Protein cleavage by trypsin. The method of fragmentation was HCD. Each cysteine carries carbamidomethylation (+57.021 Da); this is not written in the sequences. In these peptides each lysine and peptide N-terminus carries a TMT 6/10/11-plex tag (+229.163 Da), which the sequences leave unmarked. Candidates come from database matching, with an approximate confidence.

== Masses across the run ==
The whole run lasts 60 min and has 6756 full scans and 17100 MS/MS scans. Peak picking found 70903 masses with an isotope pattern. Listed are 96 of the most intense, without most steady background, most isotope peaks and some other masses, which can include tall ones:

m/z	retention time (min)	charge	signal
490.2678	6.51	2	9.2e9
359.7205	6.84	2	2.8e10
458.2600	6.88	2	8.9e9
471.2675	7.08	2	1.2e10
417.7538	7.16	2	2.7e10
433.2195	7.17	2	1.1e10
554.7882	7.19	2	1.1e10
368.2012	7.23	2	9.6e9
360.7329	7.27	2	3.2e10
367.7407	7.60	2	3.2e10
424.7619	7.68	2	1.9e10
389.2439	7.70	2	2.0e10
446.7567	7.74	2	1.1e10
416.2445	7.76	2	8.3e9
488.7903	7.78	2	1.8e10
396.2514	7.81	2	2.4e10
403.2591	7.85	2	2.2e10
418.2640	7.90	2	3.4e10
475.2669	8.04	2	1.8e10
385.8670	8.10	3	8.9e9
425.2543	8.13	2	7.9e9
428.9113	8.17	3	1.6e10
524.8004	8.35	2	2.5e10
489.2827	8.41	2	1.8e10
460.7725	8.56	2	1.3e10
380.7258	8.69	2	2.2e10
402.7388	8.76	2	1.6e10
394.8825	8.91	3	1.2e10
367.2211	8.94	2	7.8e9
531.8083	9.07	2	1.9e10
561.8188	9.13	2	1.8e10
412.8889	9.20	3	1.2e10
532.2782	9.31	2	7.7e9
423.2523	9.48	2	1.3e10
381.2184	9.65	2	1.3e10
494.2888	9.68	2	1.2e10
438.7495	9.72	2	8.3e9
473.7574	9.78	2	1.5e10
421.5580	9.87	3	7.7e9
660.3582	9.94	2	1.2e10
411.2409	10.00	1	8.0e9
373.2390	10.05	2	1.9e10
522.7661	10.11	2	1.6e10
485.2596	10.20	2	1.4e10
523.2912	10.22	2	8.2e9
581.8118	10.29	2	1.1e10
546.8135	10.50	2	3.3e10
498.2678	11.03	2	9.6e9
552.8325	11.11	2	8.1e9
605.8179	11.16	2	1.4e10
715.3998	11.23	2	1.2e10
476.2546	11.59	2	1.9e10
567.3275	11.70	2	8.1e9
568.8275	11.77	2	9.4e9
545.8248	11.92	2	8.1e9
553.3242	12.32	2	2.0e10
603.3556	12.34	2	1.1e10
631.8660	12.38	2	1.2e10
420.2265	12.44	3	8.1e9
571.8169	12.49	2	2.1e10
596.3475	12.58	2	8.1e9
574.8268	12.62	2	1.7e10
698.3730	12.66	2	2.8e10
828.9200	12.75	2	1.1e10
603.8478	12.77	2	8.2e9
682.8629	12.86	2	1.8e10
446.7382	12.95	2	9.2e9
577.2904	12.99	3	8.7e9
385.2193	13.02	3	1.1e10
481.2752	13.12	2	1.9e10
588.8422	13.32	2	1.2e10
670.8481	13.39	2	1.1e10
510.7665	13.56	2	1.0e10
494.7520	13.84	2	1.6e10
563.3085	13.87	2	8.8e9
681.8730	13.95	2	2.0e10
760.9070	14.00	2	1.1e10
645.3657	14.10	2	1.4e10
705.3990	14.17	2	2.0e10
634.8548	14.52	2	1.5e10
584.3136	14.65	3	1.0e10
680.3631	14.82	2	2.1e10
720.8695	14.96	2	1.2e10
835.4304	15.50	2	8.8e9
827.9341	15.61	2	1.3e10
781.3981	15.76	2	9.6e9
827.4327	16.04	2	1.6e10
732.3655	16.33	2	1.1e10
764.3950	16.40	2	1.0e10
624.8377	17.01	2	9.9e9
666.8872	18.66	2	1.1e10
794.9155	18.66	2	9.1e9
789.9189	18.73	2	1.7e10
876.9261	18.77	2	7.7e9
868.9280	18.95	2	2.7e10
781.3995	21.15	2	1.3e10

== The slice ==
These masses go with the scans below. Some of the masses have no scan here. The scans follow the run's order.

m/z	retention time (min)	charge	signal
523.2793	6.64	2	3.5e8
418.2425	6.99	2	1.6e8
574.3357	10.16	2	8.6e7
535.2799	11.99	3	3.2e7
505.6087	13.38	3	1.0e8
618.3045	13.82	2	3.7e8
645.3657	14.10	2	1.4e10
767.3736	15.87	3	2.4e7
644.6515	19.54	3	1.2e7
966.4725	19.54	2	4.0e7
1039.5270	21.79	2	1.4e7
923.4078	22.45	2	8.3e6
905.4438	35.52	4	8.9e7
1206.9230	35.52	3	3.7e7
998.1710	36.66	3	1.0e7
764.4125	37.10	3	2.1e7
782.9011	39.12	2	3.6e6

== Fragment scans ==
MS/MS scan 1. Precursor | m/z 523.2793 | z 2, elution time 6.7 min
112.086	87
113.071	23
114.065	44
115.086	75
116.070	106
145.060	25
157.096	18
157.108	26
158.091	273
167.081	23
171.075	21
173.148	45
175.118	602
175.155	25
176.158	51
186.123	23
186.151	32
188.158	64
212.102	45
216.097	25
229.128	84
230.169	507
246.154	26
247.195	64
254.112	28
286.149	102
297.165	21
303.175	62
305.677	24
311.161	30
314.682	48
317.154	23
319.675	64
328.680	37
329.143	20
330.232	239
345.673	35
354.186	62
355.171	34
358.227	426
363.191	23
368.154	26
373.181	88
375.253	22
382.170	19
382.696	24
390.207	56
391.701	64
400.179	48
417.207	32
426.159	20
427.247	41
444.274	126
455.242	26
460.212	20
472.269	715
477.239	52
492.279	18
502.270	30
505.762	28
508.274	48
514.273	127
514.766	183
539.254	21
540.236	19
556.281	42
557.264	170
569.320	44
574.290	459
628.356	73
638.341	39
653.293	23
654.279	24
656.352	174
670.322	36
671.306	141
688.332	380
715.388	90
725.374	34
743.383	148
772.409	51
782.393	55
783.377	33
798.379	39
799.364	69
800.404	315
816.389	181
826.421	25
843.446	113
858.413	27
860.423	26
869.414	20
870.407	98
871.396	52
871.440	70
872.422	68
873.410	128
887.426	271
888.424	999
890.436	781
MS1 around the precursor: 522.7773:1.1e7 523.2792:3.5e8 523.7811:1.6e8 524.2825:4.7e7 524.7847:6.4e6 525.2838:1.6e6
What each peak is: 175.118 [y1], 246.154 [y2], 303.175 [y3], 390.207 [y4], 477.239 [y5], 574.290 [y6], 688.332 [y7], 358.227 [b1], 472.269 [b2], 569.320 [b3], 656.352 [b4], 743.383 [b5], 800.404 [b6], 871.440 [b7], 157.108 [y1-H2O], 158.091 [y1-NH3], 229.128 [y2-NH3], 286.149 [y3-NH3], 373.181 [y4-NH3], 460.212 [y5-NH3], 556.281 [y6-H2O], 557.264 [y6-NH3], 670.322 [y7-H2O], 671.306 [y7-NH3], 455.242 [b2-NH3], 638.341 [b4-H2O], 725.374 [b5-H2O], 782.393 [b6-H2O], 783.377 [b6-NH3], 330.232 [a1], 444.274 [a2], 628.356 [a4], 715.388 [a5], 772.409 [a6], 843.446 [a7], 514.273 [parent-H2O^2], 514.766 [parent-NH3^2], 145.060 [int(SG)], 212.102 [int(NP)], 216.097 [int(SGA)], 329.143 [int(PSSG)], 400.179 [int(PSSGA)], 112.086 [immonium R-NH3], 230.169 [cleaved tag]
Sequence: QNPSSGAR (prob. 99%)

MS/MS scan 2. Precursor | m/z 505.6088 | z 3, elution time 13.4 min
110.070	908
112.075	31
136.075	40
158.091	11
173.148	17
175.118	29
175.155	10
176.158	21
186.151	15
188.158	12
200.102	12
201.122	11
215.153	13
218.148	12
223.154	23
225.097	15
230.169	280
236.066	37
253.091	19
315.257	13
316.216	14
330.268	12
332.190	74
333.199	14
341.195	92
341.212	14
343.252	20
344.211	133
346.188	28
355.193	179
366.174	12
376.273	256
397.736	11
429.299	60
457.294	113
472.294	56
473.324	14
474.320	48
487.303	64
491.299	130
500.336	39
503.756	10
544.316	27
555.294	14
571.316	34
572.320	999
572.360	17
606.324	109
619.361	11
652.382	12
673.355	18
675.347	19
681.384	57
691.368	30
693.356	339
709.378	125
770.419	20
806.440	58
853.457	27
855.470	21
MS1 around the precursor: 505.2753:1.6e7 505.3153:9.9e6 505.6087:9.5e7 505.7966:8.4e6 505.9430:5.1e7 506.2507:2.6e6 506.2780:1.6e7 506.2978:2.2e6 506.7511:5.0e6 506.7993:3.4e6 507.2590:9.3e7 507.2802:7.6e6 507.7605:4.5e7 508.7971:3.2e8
What each peak is: 376.273 [y1], 491.299 [y2], 606.324 [y3], 693.356 [y4], 806.440 [y5], 344.211 [b1], 457.294 [b2], 572.320 [b3], 709.378 [b4], 355.193 [b4^2], 675.347 [y4-H2O], 555.294 [b3-NH3], 691.368 [b4-H2O], 346.188 [b4-H2O^2], 503.756 [b7-H2O^2], 316.216 [a1], 429.299 [a2], 681.384 [a4], 201.122 [int(LS)], 225.097 [int(DH-CO)], 253.091 [int(DH)], 366.174 [int(IDH)], 110.070 [immonium H], 230.169 [cleaved tag]
Sequence: NIDHLSDDK (prob. 99%)

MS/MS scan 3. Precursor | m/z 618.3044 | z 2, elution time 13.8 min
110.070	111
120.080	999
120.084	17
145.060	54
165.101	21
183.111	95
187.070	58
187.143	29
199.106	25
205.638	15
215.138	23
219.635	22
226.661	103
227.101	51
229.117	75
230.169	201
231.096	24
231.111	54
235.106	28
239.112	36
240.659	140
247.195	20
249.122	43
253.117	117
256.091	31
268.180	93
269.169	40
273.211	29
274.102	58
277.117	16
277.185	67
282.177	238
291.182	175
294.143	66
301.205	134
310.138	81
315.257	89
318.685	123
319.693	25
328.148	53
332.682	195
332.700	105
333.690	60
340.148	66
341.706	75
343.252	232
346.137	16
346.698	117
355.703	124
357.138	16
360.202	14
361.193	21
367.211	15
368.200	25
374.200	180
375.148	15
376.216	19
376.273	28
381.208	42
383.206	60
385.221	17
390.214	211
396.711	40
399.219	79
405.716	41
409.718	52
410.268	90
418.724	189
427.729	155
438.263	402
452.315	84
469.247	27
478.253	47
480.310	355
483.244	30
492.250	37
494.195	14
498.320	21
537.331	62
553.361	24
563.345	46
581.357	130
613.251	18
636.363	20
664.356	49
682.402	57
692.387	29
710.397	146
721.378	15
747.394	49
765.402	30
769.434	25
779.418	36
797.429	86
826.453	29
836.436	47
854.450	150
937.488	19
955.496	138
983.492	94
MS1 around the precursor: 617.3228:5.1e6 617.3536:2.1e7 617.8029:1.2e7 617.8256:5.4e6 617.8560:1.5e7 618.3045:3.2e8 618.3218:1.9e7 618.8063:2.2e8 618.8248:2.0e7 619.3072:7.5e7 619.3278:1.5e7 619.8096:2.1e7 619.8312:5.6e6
What each peak is: 253.117 [y2], 343.252 [b1], 480.310 [b2], 581.357 [b3], 710.397 [b4], 355.703 [b4^2], 797.429 [b5], 399.219 [b5^2], 854.450 [b6], 427.729 [b6^2], 983.492 [b7], 492.250 [b7^2], 235.106 [y2-H2O], 563.345 [b3-H2O], 692.387 [b4-H2O], 346.698 [b4-H2O^2], 779.418 [b5-H2O], 390.214 [b5-H2O^2], 836.436 [b6-H2O], 418.724 [b6-H2O^2], 483.244 [b7-H2O^2], 315.257 [a1], 452.315 [a2], 553.361 [a3], 682.402 [a4], 769.434 [a5], 826.453 [a6], 955.496 [a7], 145.060 [int(SG)], 187.070 [int(GE)], 231.096 [int(TE)], 239.112 [int(HT)], 249.122 [int(EF-CO)], 256.091 [int(ESG-H2O)], 274.102 [int(ESG)], 277.117 [int(EF)], 375.148 [int(TESG)], 110.070 [immonium H], 120.080 [immonium F], 230.169 [cleaved tag]
Sequence: LHTESGEFS (prob. 99%)

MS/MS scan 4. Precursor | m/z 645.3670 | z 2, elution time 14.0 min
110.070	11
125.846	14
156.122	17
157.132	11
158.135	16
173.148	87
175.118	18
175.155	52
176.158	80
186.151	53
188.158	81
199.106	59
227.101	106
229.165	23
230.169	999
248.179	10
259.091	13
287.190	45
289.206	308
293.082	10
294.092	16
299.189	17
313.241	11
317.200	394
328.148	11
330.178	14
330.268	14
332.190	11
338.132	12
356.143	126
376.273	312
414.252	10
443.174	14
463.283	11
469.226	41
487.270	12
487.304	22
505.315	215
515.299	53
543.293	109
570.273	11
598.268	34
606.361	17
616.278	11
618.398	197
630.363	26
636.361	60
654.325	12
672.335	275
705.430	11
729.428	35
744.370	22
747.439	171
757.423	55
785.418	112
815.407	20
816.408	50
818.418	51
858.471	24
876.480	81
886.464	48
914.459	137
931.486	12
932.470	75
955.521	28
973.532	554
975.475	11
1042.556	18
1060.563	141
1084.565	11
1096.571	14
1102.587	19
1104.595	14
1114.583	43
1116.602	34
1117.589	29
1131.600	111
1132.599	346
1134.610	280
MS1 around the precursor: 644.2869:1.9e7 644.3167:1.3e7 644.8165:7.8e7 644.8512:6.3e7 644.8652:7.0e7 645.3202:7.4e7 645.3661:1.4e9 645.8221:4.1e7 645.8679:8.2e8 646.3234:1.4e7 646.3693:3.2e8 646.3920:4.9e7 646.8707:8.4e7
What each peak is: 376.273 [y1], 505.315 [y2], 618.398 [y3], 747.439 [y4], 876.480 [y5], 973.532 [y6], 487.270 [y6^2], 317.200 [b1], 414.252 [b2], 543.293 [b3], 672.335 [b4], 785.418 [b5], 914.459 [b6], 487.304 [y2-H2O], 729.428 [y4-H2O], 858.471 [y5-H2O], 955.521 [y6-H2O], 654.325 [b4-H2O], 289.206 [a1], 515.299 [a3], 757.423 [a5], 886.464 [a6], 636.361 [parent-H2O^2], 199.106 [int(PE-CO)], 227.101 [int(PE)], 259.091 [int(EE)], 338.132 [int(PEE-H2O)], 356.143 [int(PEE)], 469.226 [int(PEEL)], 598.268 [int(PEELE)], 230.169 [cleaved tag]
Sequence: SPEELEK (prob. 50%) / SPEEIEK (prob. 50%)
The sequence fits with Ile and with Leu.

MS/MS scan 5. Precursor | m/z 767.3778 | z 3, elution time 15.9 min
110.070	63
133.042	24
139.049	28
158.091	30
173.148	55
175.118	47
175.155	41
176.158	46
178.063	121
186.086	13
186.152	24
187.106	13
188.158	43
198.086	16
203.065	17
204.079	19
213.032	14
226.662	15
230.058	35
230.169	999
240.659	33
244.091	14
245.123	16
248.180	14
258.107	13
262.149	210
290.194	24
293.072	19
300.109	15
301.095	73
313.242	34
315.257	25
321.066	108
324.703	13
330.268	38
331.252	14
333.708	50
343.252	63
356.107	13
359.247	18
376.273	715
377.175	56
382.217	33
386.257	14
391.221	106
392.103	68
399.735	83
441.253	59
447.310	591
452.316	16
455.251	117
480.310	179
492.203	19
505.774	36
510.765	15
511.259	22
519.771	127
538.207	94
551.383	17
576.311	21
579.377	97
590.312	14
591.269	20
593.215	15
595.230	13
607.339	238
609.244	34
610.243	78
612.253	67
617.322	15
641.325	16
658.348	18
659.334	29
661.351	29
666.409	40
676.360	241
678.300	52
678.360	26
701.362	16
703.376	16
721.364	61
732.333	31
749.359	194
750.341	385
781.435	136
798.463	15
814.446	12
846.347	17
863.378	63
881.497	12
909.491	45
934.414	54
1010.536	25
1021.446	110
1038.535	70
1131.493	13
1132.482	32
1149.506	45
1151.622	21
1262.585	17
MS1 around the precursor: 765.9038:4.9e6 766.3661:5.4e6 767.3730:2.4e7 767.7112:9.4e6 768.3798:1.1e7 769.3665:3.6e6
What each peak is: 175.118 [y1], 262.149 [y2], 377.175 [y3], 492.203 [y4], 591.269 [y5], 678.300 [y6], 863.378 [y8], 934.414 [y9], 1021.446 [y10], 1149.506 [y11], 1262.585 [y12], 343.252 [b1], 480.310 [b2], 240.659 [b2^2], 579.377 [b3], 290.194 [b3^2], 666.409 [b4], 333.708 [b4^2], 781.435 [b5], 391.221 [b5^2], 909.491 [b6], 455.251 [b6^2], 1038.535 [b7], 519.771 [b7^2], 1151.622 [b8], 576.311 [b8^2], 158.091 [y1-NH3], 245.123 [y2-NH3], 846.347 [y8-NH3], 1131.493 [y11-H2O], 1132.482 [y11-NH3], 324.703 [b4-H2O^2], 382.217 [b5-H2O^2], 510.765 [b7-H2O^2], 511.259 [b7-NH3^2], 315.257 [a1], 452.316 [a2], 551.383 [a3], 881.497 [a6], 1010.536 [a7], 110.070 [immonium H], 230.169 [cleaved tag]
Sequence: IHVSDQELQSANASVDDSR (prob. 99%)

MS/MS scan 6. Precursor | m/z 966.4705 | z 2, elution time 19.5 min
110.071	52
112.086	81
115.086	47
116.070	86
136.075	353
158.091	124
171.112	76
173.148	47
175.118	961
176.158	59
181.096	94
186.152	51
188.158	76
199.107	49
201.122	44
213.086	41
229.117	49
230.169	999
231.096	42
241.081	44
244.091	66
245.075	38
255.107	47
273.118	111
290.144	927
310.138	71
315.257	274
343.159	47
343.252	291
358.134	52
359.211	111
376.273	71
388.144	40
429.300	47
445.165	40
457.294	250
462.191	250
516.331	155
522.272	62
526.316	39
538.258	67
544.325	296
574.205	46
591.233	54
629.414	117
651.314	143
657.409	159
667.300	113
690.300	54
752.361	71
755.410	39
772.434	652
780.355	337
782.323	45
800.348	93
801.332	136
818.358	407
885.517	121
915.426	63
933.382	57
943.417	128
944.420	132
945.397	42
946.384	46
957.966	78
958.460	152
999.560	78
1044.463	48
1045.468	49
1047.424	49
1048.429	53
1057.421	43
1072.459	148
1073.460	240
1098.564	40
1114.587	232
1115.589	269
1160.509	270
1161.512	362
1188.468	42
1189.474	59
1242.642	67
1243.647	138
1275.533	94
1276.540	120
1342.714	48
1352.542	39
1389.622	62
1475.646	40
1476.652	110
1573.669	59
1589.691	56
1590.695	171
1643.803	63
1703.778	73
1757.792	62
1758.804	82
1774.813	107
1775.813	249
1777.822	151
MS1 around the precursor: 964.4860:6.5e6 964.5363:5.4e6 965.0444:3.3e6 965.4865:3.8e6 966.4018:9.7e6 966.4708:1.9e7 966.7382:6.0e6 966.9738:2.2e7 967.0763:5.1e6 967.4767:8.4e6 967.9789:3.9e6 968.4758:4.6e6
What each peak is: 175.118 [y1], 290.144 [y2], 462.191 [y4], 591.233 [y5], 690.300 [y6], 818.358 [y7], 933.382 [y8], 1047.424 [y9], 1160.509 [y10], 1275.533 [y11], 1475.646 [y13], 1589.691 [y14], 343.252 [b1], 457.294 [b2], 544.325 [b3], 657.409 [b4], 772.434 [b5], 885.517 [b6], 999.560 [b7], 1114.587 [b8], 1242.642 [b9], 158.091 [y1-NH3], 273.118 [y2-NH3], 388.144 [y3-NH3], 445.165 [y4-NH3], 574.205 [y5-NH3], 800.348 [y7-H2O], 801.332 [y7-NH3], 526.316 [b3-H2O], 755.410 [b5-NH3], 315.257 [a1], 429.300 [a2], 516.331 [a3], 629.414 [a4], 957.966 [parent-NH3^2], 201.122 [int(SI)], 229.117 [int(ID)], 244.091 [int(DQ)], 343.159 [int(DLN)], 358.134 [int(NDQ)], 112.086 [immonium R-NH3], 230.169 [cleaved tag], 958.460 [parent-NH3^2 isotope], 1048.429 [y9 isotope], 1115.589 [b8 isotope], 1161.512 [y10 isotope], 1276.540 [y11 isotope]
Sequence: LNSIDLNDQVEGDDR (prob. 99%)

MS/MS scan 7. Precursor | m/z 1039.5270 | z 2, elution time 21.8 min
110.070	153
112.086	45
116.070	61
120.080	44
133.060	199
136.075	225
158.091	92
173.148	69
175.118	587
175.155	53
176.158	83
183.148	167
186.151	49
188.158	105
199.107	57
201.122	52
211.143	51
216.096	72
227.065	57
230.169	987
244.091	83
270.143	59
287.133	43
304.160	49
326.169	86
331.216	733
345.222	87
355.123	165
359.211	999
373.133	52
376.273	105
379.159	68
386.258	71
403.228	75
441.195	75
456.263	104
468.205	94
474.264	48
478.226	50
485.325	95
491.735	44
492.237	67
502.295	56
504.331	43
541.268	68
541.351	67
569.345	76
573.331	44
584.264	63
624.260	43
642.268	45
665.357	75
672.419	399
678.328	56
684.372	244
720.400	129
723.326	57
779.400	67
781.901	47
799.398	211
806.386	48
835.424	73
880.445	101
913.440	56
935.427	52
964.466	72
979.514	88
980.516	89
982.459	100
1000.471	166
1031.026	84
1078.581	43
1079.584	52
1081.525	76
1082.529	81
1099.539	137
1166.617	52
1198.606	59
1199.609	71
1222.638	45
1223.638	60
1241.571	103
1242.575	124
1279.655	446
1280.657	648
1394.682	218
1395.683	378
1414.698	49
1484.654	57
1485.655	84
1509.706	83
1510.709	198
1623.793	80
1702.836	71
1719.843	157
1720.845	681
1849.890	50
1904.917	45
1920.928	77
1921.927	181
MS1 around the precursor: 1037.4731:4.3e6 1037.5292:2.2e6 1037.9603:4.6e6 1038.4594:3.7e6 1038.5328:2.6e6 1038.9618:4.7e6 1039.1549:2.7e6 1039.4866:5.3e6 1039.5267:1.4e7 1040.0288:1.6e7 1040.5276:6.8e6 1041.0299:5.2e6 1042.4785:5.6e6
What each peak is: 175.118 [y1], 304.160 [y2], 403.228 [y3], 502.295 [y4], 665.357 [y5], 779.400 [y6], 880.445 [y7], 979.514 [y8], 1078.581 [y9], 1222.638 [y11], 1279.655 [y12], 1394.682 [y13], 1509.706 [y14], 1719.843 [y16], 359.211 [b1], 456.263 [b2], 569.345 [b3], 684.372 [b4], 799.398 [b5], 913.440 [b7], 1000.471 [b8], 1099.539 [b9], 1198.606 [b10], 158.091 [y1-NH3], 287.133 [y2-NH3], 982.459 [b8-H2O], 1081.525 [b9-H2O], 1395.683 [b12-H2O], 331.216 [a1], 541.351 [a3], 183.148 [int(PL-CO)], 201.122 [int(VT)], 211.143 [int(PL)], 216.096 [int(TN)], 326.169 [int(PLD)], 379.159 [int(TNY)], 441.195 [int(PLDD)], 478.226 [int(VTNY)], 112.086 [immonium R-NH3], 136.075 [immonium Y], 230.169 [cleaved tag], 980.516 [y8 isotope], 1079.584 [y9 isotope], 1082.529 [b9-H2O isotope], 1199.609 [b10 isotope], 1223.638 [y11 isotope], 1280.657 [y12 isotope]
Sequence: EPLDDGGSVVTNYVVER (prob. 99%)

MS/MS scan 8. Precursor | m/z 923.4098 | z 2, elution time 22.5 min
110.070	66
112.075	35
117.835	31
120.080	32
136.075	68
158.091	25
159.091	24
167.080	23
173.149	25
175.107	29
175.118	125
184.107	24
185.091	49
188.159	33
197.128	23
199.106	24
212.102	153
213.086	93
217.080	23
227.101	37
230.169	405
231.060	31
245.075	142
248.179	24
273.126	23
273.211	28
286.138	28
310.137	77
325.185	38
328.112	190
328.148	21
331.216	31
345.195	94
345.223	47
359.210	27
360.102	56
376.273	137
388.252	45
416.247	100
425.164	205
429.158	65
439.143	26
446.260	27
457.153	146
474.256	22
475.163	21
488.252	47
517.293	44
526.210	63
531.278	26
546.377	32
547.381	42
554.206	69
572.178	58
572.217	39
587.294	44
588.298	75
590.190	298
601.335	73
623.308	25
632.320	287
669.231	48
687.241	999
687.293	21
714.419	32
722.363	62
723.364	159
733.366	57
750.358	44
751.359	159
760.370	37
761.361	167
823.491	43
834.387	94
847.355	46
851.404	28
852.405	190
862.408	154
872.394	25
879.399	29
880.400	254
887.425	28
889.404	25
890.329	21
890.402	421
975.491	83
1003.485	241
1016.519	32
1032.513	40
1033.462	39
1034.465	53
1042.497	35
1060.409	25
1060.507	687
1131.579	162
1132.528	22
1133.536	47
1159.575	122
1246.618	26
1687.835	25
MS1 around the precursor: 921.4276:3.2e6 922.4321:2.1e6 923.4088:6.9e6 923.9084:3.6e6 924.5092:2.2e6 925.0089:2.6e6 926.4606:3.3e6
What each peak is: 590.190 [y5], 687.241 [y6], 416.247 [b1], 517.293 [b2], 632.320 [b3], 761.361 [b4], 890.402 [b5], 1003.485 [b6], 1060.507 [b7], 1159.575 [b8], 245.075 [y2-H2O], 360.102 [y3-H2O], 572.178 [y5-H2O], 669.231 [y6-H2O], 872.394 [b5-H2O], 1042.497 [b7-H2O], 388.252 [a1], 733.366 [a4], 862.408 [a5], 975.491 [a6], 1032.513 [a7], 1131.579 [a8], 185.091 [int(PD-CO)], 197.128 [int(VP)], 213.086 [int(PD)], 217.080 [int(TD)], 231.060 [int(DD)], 310.137 [int(PPD)], 328.112 [int(PDD)], 425.164 [int(PPDD)], 457.153 [int(PDDE)], 475.163 [int(TDEE)], 554.206 [int(PPDDE)], 159.091 [immonium W], 230.169 [cleaved tag]
Sequence: WTDEELGVPPDDED (prob. 99%)

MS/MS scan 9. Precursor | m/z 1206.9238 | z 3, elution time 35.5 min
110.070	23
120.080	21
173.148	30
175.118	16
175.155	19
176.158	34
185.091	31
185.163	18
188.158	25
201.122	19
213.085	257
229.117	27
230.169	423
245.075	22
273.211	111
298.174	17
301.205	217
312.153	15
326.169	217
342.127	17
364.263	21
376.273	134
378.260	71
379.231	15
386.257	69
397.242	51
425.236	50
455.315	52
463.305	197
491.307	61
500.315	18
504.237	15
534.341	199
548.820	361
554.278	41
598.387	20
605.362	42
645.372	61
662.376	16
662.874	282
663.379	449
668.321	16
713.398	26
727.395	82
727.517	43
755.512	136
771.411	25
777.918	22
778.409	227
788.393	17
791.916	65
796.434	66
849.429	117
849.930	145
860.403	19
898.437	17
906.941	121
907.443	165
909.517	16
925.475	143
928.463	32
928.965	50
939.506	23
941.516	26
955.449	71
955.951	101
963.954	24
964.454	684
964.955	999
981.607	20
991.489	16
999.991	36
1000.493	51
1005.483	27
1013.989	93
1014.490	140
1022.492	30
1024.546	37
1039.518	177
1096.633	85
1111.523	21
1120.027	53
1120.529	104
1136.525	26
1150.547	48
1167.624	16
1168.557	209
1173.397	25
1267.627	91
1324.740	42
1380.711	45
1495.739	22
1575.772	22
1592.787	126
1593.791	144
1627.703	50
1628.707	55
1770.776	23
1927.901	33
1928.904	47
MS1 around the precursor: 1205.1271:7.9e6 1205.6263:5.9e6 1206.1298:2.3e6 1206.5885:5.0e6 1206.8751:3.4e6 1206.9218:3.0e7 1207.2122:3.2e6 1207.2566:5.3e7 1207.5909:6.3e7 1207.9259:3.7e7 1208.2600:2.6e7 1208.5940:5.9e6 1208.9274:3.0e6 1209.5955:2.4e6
What each peak is: 376.273 [y1], 463.305 [y2], 534.341 [y3], 663.379 [y4], 778.409 [y5], 925.475 [y6], 1039.518 [y7], 1168.557 [y8], 1267.627 [y9], 1380.711 [y10], 1495.739 [y11], 1592.787 [y12], 301.205 [b1], 755.512 [b3], 378.260 [b3^2], 981.607 [b5], 491.307 [b5^2], 1096.633 [b6], 548.820 [b6^2], 605.362 [b7^2], 1324.740 [b8], 662.874 [b8^2], 727.395 [b9^2], 791.916 [b10^2], 849.429 [b11^2], 906.941 [b12^2], 1927.901 [b13], 964.454 [b13^2], 1013.989 [b14^2], 1120.027 [b16^2], 645.372 [y4-H2O], 1022.492 [y7-NH3], 1150.547 [y8-H2O], 1575.772 [y12-NH3], 955.449 [b13-H2O^2], 955.951 [b13-NH3^2], 1005.483 [b14-NH3^2], 1111.523 [b16-NH3^2], 273.211 [a1], 727.517 [a3], 185.091 [int(PD-CO)], 201.122 [int(DI-CO)], 213.085 [int(PD)], 229.117 [int(DI)], 245.075 [int(ED)], 312.153 [int(DVP)], 326.169 [int(PDL)], 342.127 [int(PED)], 425.236 [int(VPDL)], 455.315 [int(PK)], 554.278 [int(PDLVE)], 668.321 [int(PDLVEN)], 796.434 [int(PKPED)], 909.517 [int(PKPEDI)], 120.080 [immonium F], 230.169 [cleaved tag], 849.930 [b11^2 isotope], 907.443 [b12^2 isotope], 964.955 [b13^2 isotope], 1014.490 [b14^2 isotope], 1120.529 [b16^2 isotope], 1593.791 [y12 isotope], 1928.904 [b13 isotope]
Sequence: APKPEDIDEEDDDVPDLVENFDEASK (prob. 99%)

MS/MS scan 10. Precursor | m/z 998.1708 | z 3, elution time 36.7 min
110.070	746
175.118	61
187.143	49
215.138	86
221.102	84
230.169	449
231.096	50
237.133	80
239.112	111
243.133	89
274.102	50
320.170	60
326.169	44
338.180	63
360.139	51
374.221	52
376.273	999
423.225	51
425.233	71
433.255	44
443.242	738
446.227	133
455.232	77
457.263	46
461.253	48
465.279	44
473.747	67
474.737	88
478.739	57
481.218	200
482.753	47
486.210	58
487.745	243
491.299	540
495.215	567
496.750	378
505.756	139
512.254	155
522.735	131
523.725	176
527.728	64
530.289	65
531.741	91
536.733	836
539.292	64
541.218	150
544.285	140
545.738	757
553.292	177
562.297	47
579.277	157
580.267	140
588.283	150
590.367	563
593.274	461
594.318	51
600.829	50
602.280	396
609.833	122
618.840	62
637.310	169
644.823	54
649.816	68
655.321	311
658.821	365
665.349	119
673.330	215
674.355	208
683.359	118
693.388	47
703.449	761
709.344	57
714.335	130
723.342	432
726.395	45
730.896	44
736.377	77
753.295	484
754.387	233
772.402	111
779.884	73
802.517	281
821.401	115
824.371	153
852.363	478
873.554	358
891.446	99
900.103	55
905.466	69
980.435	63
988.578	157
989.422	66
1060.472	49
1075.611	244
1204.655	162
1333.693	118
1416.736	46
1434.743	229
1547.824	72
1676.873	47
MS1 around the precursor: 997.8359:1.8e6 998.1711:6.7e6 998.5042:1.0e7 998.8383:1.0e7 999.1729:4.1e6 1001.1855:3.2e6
What each peak is: 376.273 [y1], 491.299 [y2], 590.367 [y3], 703.449 [y4], 802.517 [y5], 873.554 [y6], 988.578 [y7], 1075.611 [y8], 1204.655 [y9], 1333.693 [y10], 1434.743 [y11], 1547.824 [y12], 1676.873 [y13], 374.221 [b2], 541.218 [b3], 753.295 [b5], 852.363 [b6], 989.422 [b7], 495.215 [b7^2], 545.738 [b8^2], 602.280 [b9^2], 658.821 [b10^2], 723.342 [b11^2], 779.884 [b12^2], 1060.472 [b17^2], 594.318 [y9-NH3^2], 1416.736 [y11-H2O], 443.242 [b3-H3PO4], 655.321 [b5-H3PO4], 754.387 [b6-H3PO4], 891.446 [b7-H3PO4], 446.227 [b7-H3PO4^2], 486.210 [b7-H2O^2], 496.750 [b8-H3PO4^2], 536.733 [b8-H2O^2], 553.292 [b9-H3PO4^2], 593.274 [b9-H2O^2], 609.833 [b10-H3PO4^2], 649.816 [b10-H2O^2], 674.355 [b11-H3PO4^2], 714.335 [b11-H2O^2], 730.896 [b12-H3PO4^2], 821.401 [b13-H2O^2], 824.371 [a6], 187.143 [int(TL-CO)], 215.138 [int(TL)], 221.102 [int(HT-H2O)], 231.096 [int(TE)], 237.133 [int(VH)], 239.112 [int(HT)], 243.133 [int(LE)], 274.102 [int(SDA)], 320.170 [int(VHT-H2O)], 338.180 [int(VHT)], 360.139 [int(TEE)], 457.263 [int(TLLE)], 465.279 [int(HTLL)], 110.070 [immonium H], 230.169 [cleaved tag]
Sequence: GSS(+79.97)PDVHTLLEITEESDAVLVDK (prob. 95%)

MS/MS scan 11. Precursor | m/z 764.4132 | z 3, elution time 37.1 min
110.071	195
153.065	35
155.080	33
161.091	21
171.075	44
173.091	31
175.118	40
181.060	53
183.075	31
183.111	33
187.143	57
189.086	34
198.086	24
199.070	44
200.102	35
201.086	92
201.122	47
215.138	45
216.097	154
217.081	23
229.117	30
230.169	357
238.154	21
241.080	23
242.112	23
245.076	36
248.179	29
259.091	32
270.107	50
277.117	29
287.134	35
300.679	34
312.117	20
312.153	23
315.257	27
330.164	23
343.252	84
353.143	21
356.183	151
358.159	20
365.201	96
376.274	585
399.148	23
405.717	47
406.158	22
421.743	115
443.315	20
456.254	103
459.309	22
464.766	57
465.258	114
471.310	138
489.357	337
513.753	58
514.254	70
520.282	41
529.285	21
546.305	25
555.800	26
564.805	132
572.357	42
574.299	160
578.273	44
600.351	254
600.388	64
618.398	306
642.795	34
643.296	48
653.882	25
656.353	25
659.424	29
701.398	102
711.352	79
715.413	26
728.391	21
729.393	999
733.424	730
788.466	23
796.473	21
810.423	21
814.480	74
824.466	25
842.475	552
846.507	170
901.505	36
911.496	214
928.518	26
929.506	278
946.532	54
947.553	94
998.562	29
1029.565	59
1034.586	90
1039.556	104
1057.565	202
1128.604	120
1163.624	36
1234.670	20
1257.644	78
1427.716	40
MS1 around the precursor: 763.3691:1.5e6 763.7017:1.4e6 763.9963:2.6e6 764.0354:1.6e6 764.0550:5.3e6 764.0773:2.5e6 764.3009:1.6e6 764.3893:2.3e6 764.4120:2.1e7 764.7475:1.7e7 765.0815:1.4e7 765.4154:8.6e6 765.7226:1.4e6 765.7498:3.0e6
What each peak is: 376.274 [y1], 489.357 [y2], 618.398 [y3], 733.424 [y4], 846.507 [y5], 947.553 [y6], 1034.586 [y7], 1163.624 [y8], 1234.670 [y9], 343.252 [b1], 471.310 [b2], 600.351 [b3], 729.393 [b4], 842.475 [b5], 929.506 [b6], 1057.565 [b7], 1128.604 [b8], 1257.644 [b9], 600.388 [y3-H2O], 715.413 [y4-H2O], 824.466 [b5-H2O], 911.496 [b6-H2O], 1039.556 [b7-H2O], 1427.716 [b11-H2O], 315.257 [a1], 443.315 [a2], 572.357 [a3], 701.398 [a4], 814.480 [a5], 1029.565 [a7], 161.091 [int(ST-CO)], 171.075 [int(ST-H2O)], 173.091 [int(AE-CO)], 183.075 [int(AE-H2O)], 183.111 [int(LS-H2O)], 187.143 [int(TI-CO)], 189.086 [int(ST)], 198.086 [int(SQ-H2O)], 199.070 [int(ES-H2O)], 200.102 [int(QA)], 201.086 [int(AE)], 201.122 [int(LS)], 215.138 [int(TI)], 216.097 [int(SQ)], 217.081 [int(ES)], 229.117 [int(ID)], 241.080 [int(EE-H2O)], 245.076 [int(DE)], 259.091 [int(EE)], 287.134 [int(SQA)], 312.153 [int(ELS-H2O)], 330.164 [int(ELS)], 358.159 [int(IDE)], 230.169 [cleaved tag]
Sequence: LQEELSQAESTIDELK (prob. 99%)

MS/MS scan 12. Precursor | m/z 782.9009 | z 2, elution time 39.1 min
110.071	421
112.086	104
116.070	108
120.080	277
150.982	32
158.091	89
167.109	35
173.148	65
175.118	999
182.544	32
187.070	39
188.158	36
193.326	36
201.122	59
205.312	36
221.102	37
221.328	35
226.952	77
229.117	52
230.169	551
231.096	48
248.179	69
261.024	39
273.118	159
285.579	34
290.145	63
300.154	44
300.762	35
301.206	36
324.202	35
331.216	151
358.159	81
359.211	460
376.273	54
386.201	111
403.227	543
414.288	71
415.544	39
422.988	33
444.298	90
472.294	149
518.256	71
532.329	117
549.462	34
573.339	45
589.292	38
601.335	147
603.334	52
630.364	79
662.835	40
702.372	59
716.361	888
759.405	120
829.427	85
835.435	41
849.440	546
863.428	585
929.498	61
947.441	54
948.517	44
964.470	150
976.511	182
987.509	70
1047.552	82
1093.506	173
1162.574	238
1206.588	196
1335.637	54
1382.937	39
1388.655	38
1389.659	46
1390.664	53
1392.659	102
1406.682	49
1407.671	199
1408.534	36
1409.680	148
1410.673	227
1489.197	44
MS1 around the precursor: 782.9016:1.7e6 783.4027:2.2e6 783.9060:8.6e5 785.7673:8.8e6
What each peak is: 175.118 [y1], 290.145 [y2], 403.227 [y3], 518.256 [y4], 589.292 [y5], 702.372 [y6], 849.440 [y7], 964.470 [y8], 1093.506 [y9], 1206.588 [y10], 359.211 [b1], 472.294 [b2], 601.335 [b3], 716.361 [b4], 863.428 [b5], 976.511 [b6], 1047.552 [b7], 1162.574 [b8], 158.091 [y1-NH3], 273.118 [y2-NH3], 386.201 [y3-NH3], 947.441 [y8-NH3], 331.216 [a1], 444.298 [a2], 573.339 [a3], 835.435 [a5], 948.517 [a6], 187.070 [int(AD)], 201.122 [int(DL-CO)], 229.117 [int(DL)], 300.154 [int(IAD)], 358.159 [int(LED)], 112.086 [immonium R-NH3], 120.080 [immonium F], 230.169 [cleaved tag]
Sequence: ELEDFIADLDR (prob. 99%)

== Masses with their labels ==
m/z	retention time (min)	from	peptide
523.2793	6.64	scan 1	QNPSSGAR
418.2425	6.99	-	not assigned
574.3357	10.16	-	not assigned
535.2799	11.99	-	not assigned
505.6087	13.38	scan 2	NIDHLSDDK
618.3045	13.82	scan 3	LHTESGEFS
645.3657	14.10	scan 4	SPEELEK (I or L uncertain)
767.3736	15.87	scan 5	IHVSDQELQSANASVDDSR
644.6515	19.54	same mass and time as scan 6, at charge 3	LNSIDLNDQVEGDDR
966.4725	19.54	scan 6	LNSIDLNDQVEGDDR
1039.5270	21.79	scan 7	EPLDDGGSVVTNYVVER
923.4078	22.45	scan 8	WTDEELGVPPDDED
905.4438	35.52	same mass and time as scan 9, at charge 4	APKPEDIDEEDDDVPDLVENFDEASK
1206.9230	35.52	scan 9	APKPEDIDEEDDDVPDLVENFDEASK
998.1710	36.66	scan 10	GSS(+79.97)PDVHTLLEITEESDAVLVDK
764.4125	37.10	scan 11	LQEELSQAESTIDELK
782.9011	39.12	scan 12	ELEDFIADLDR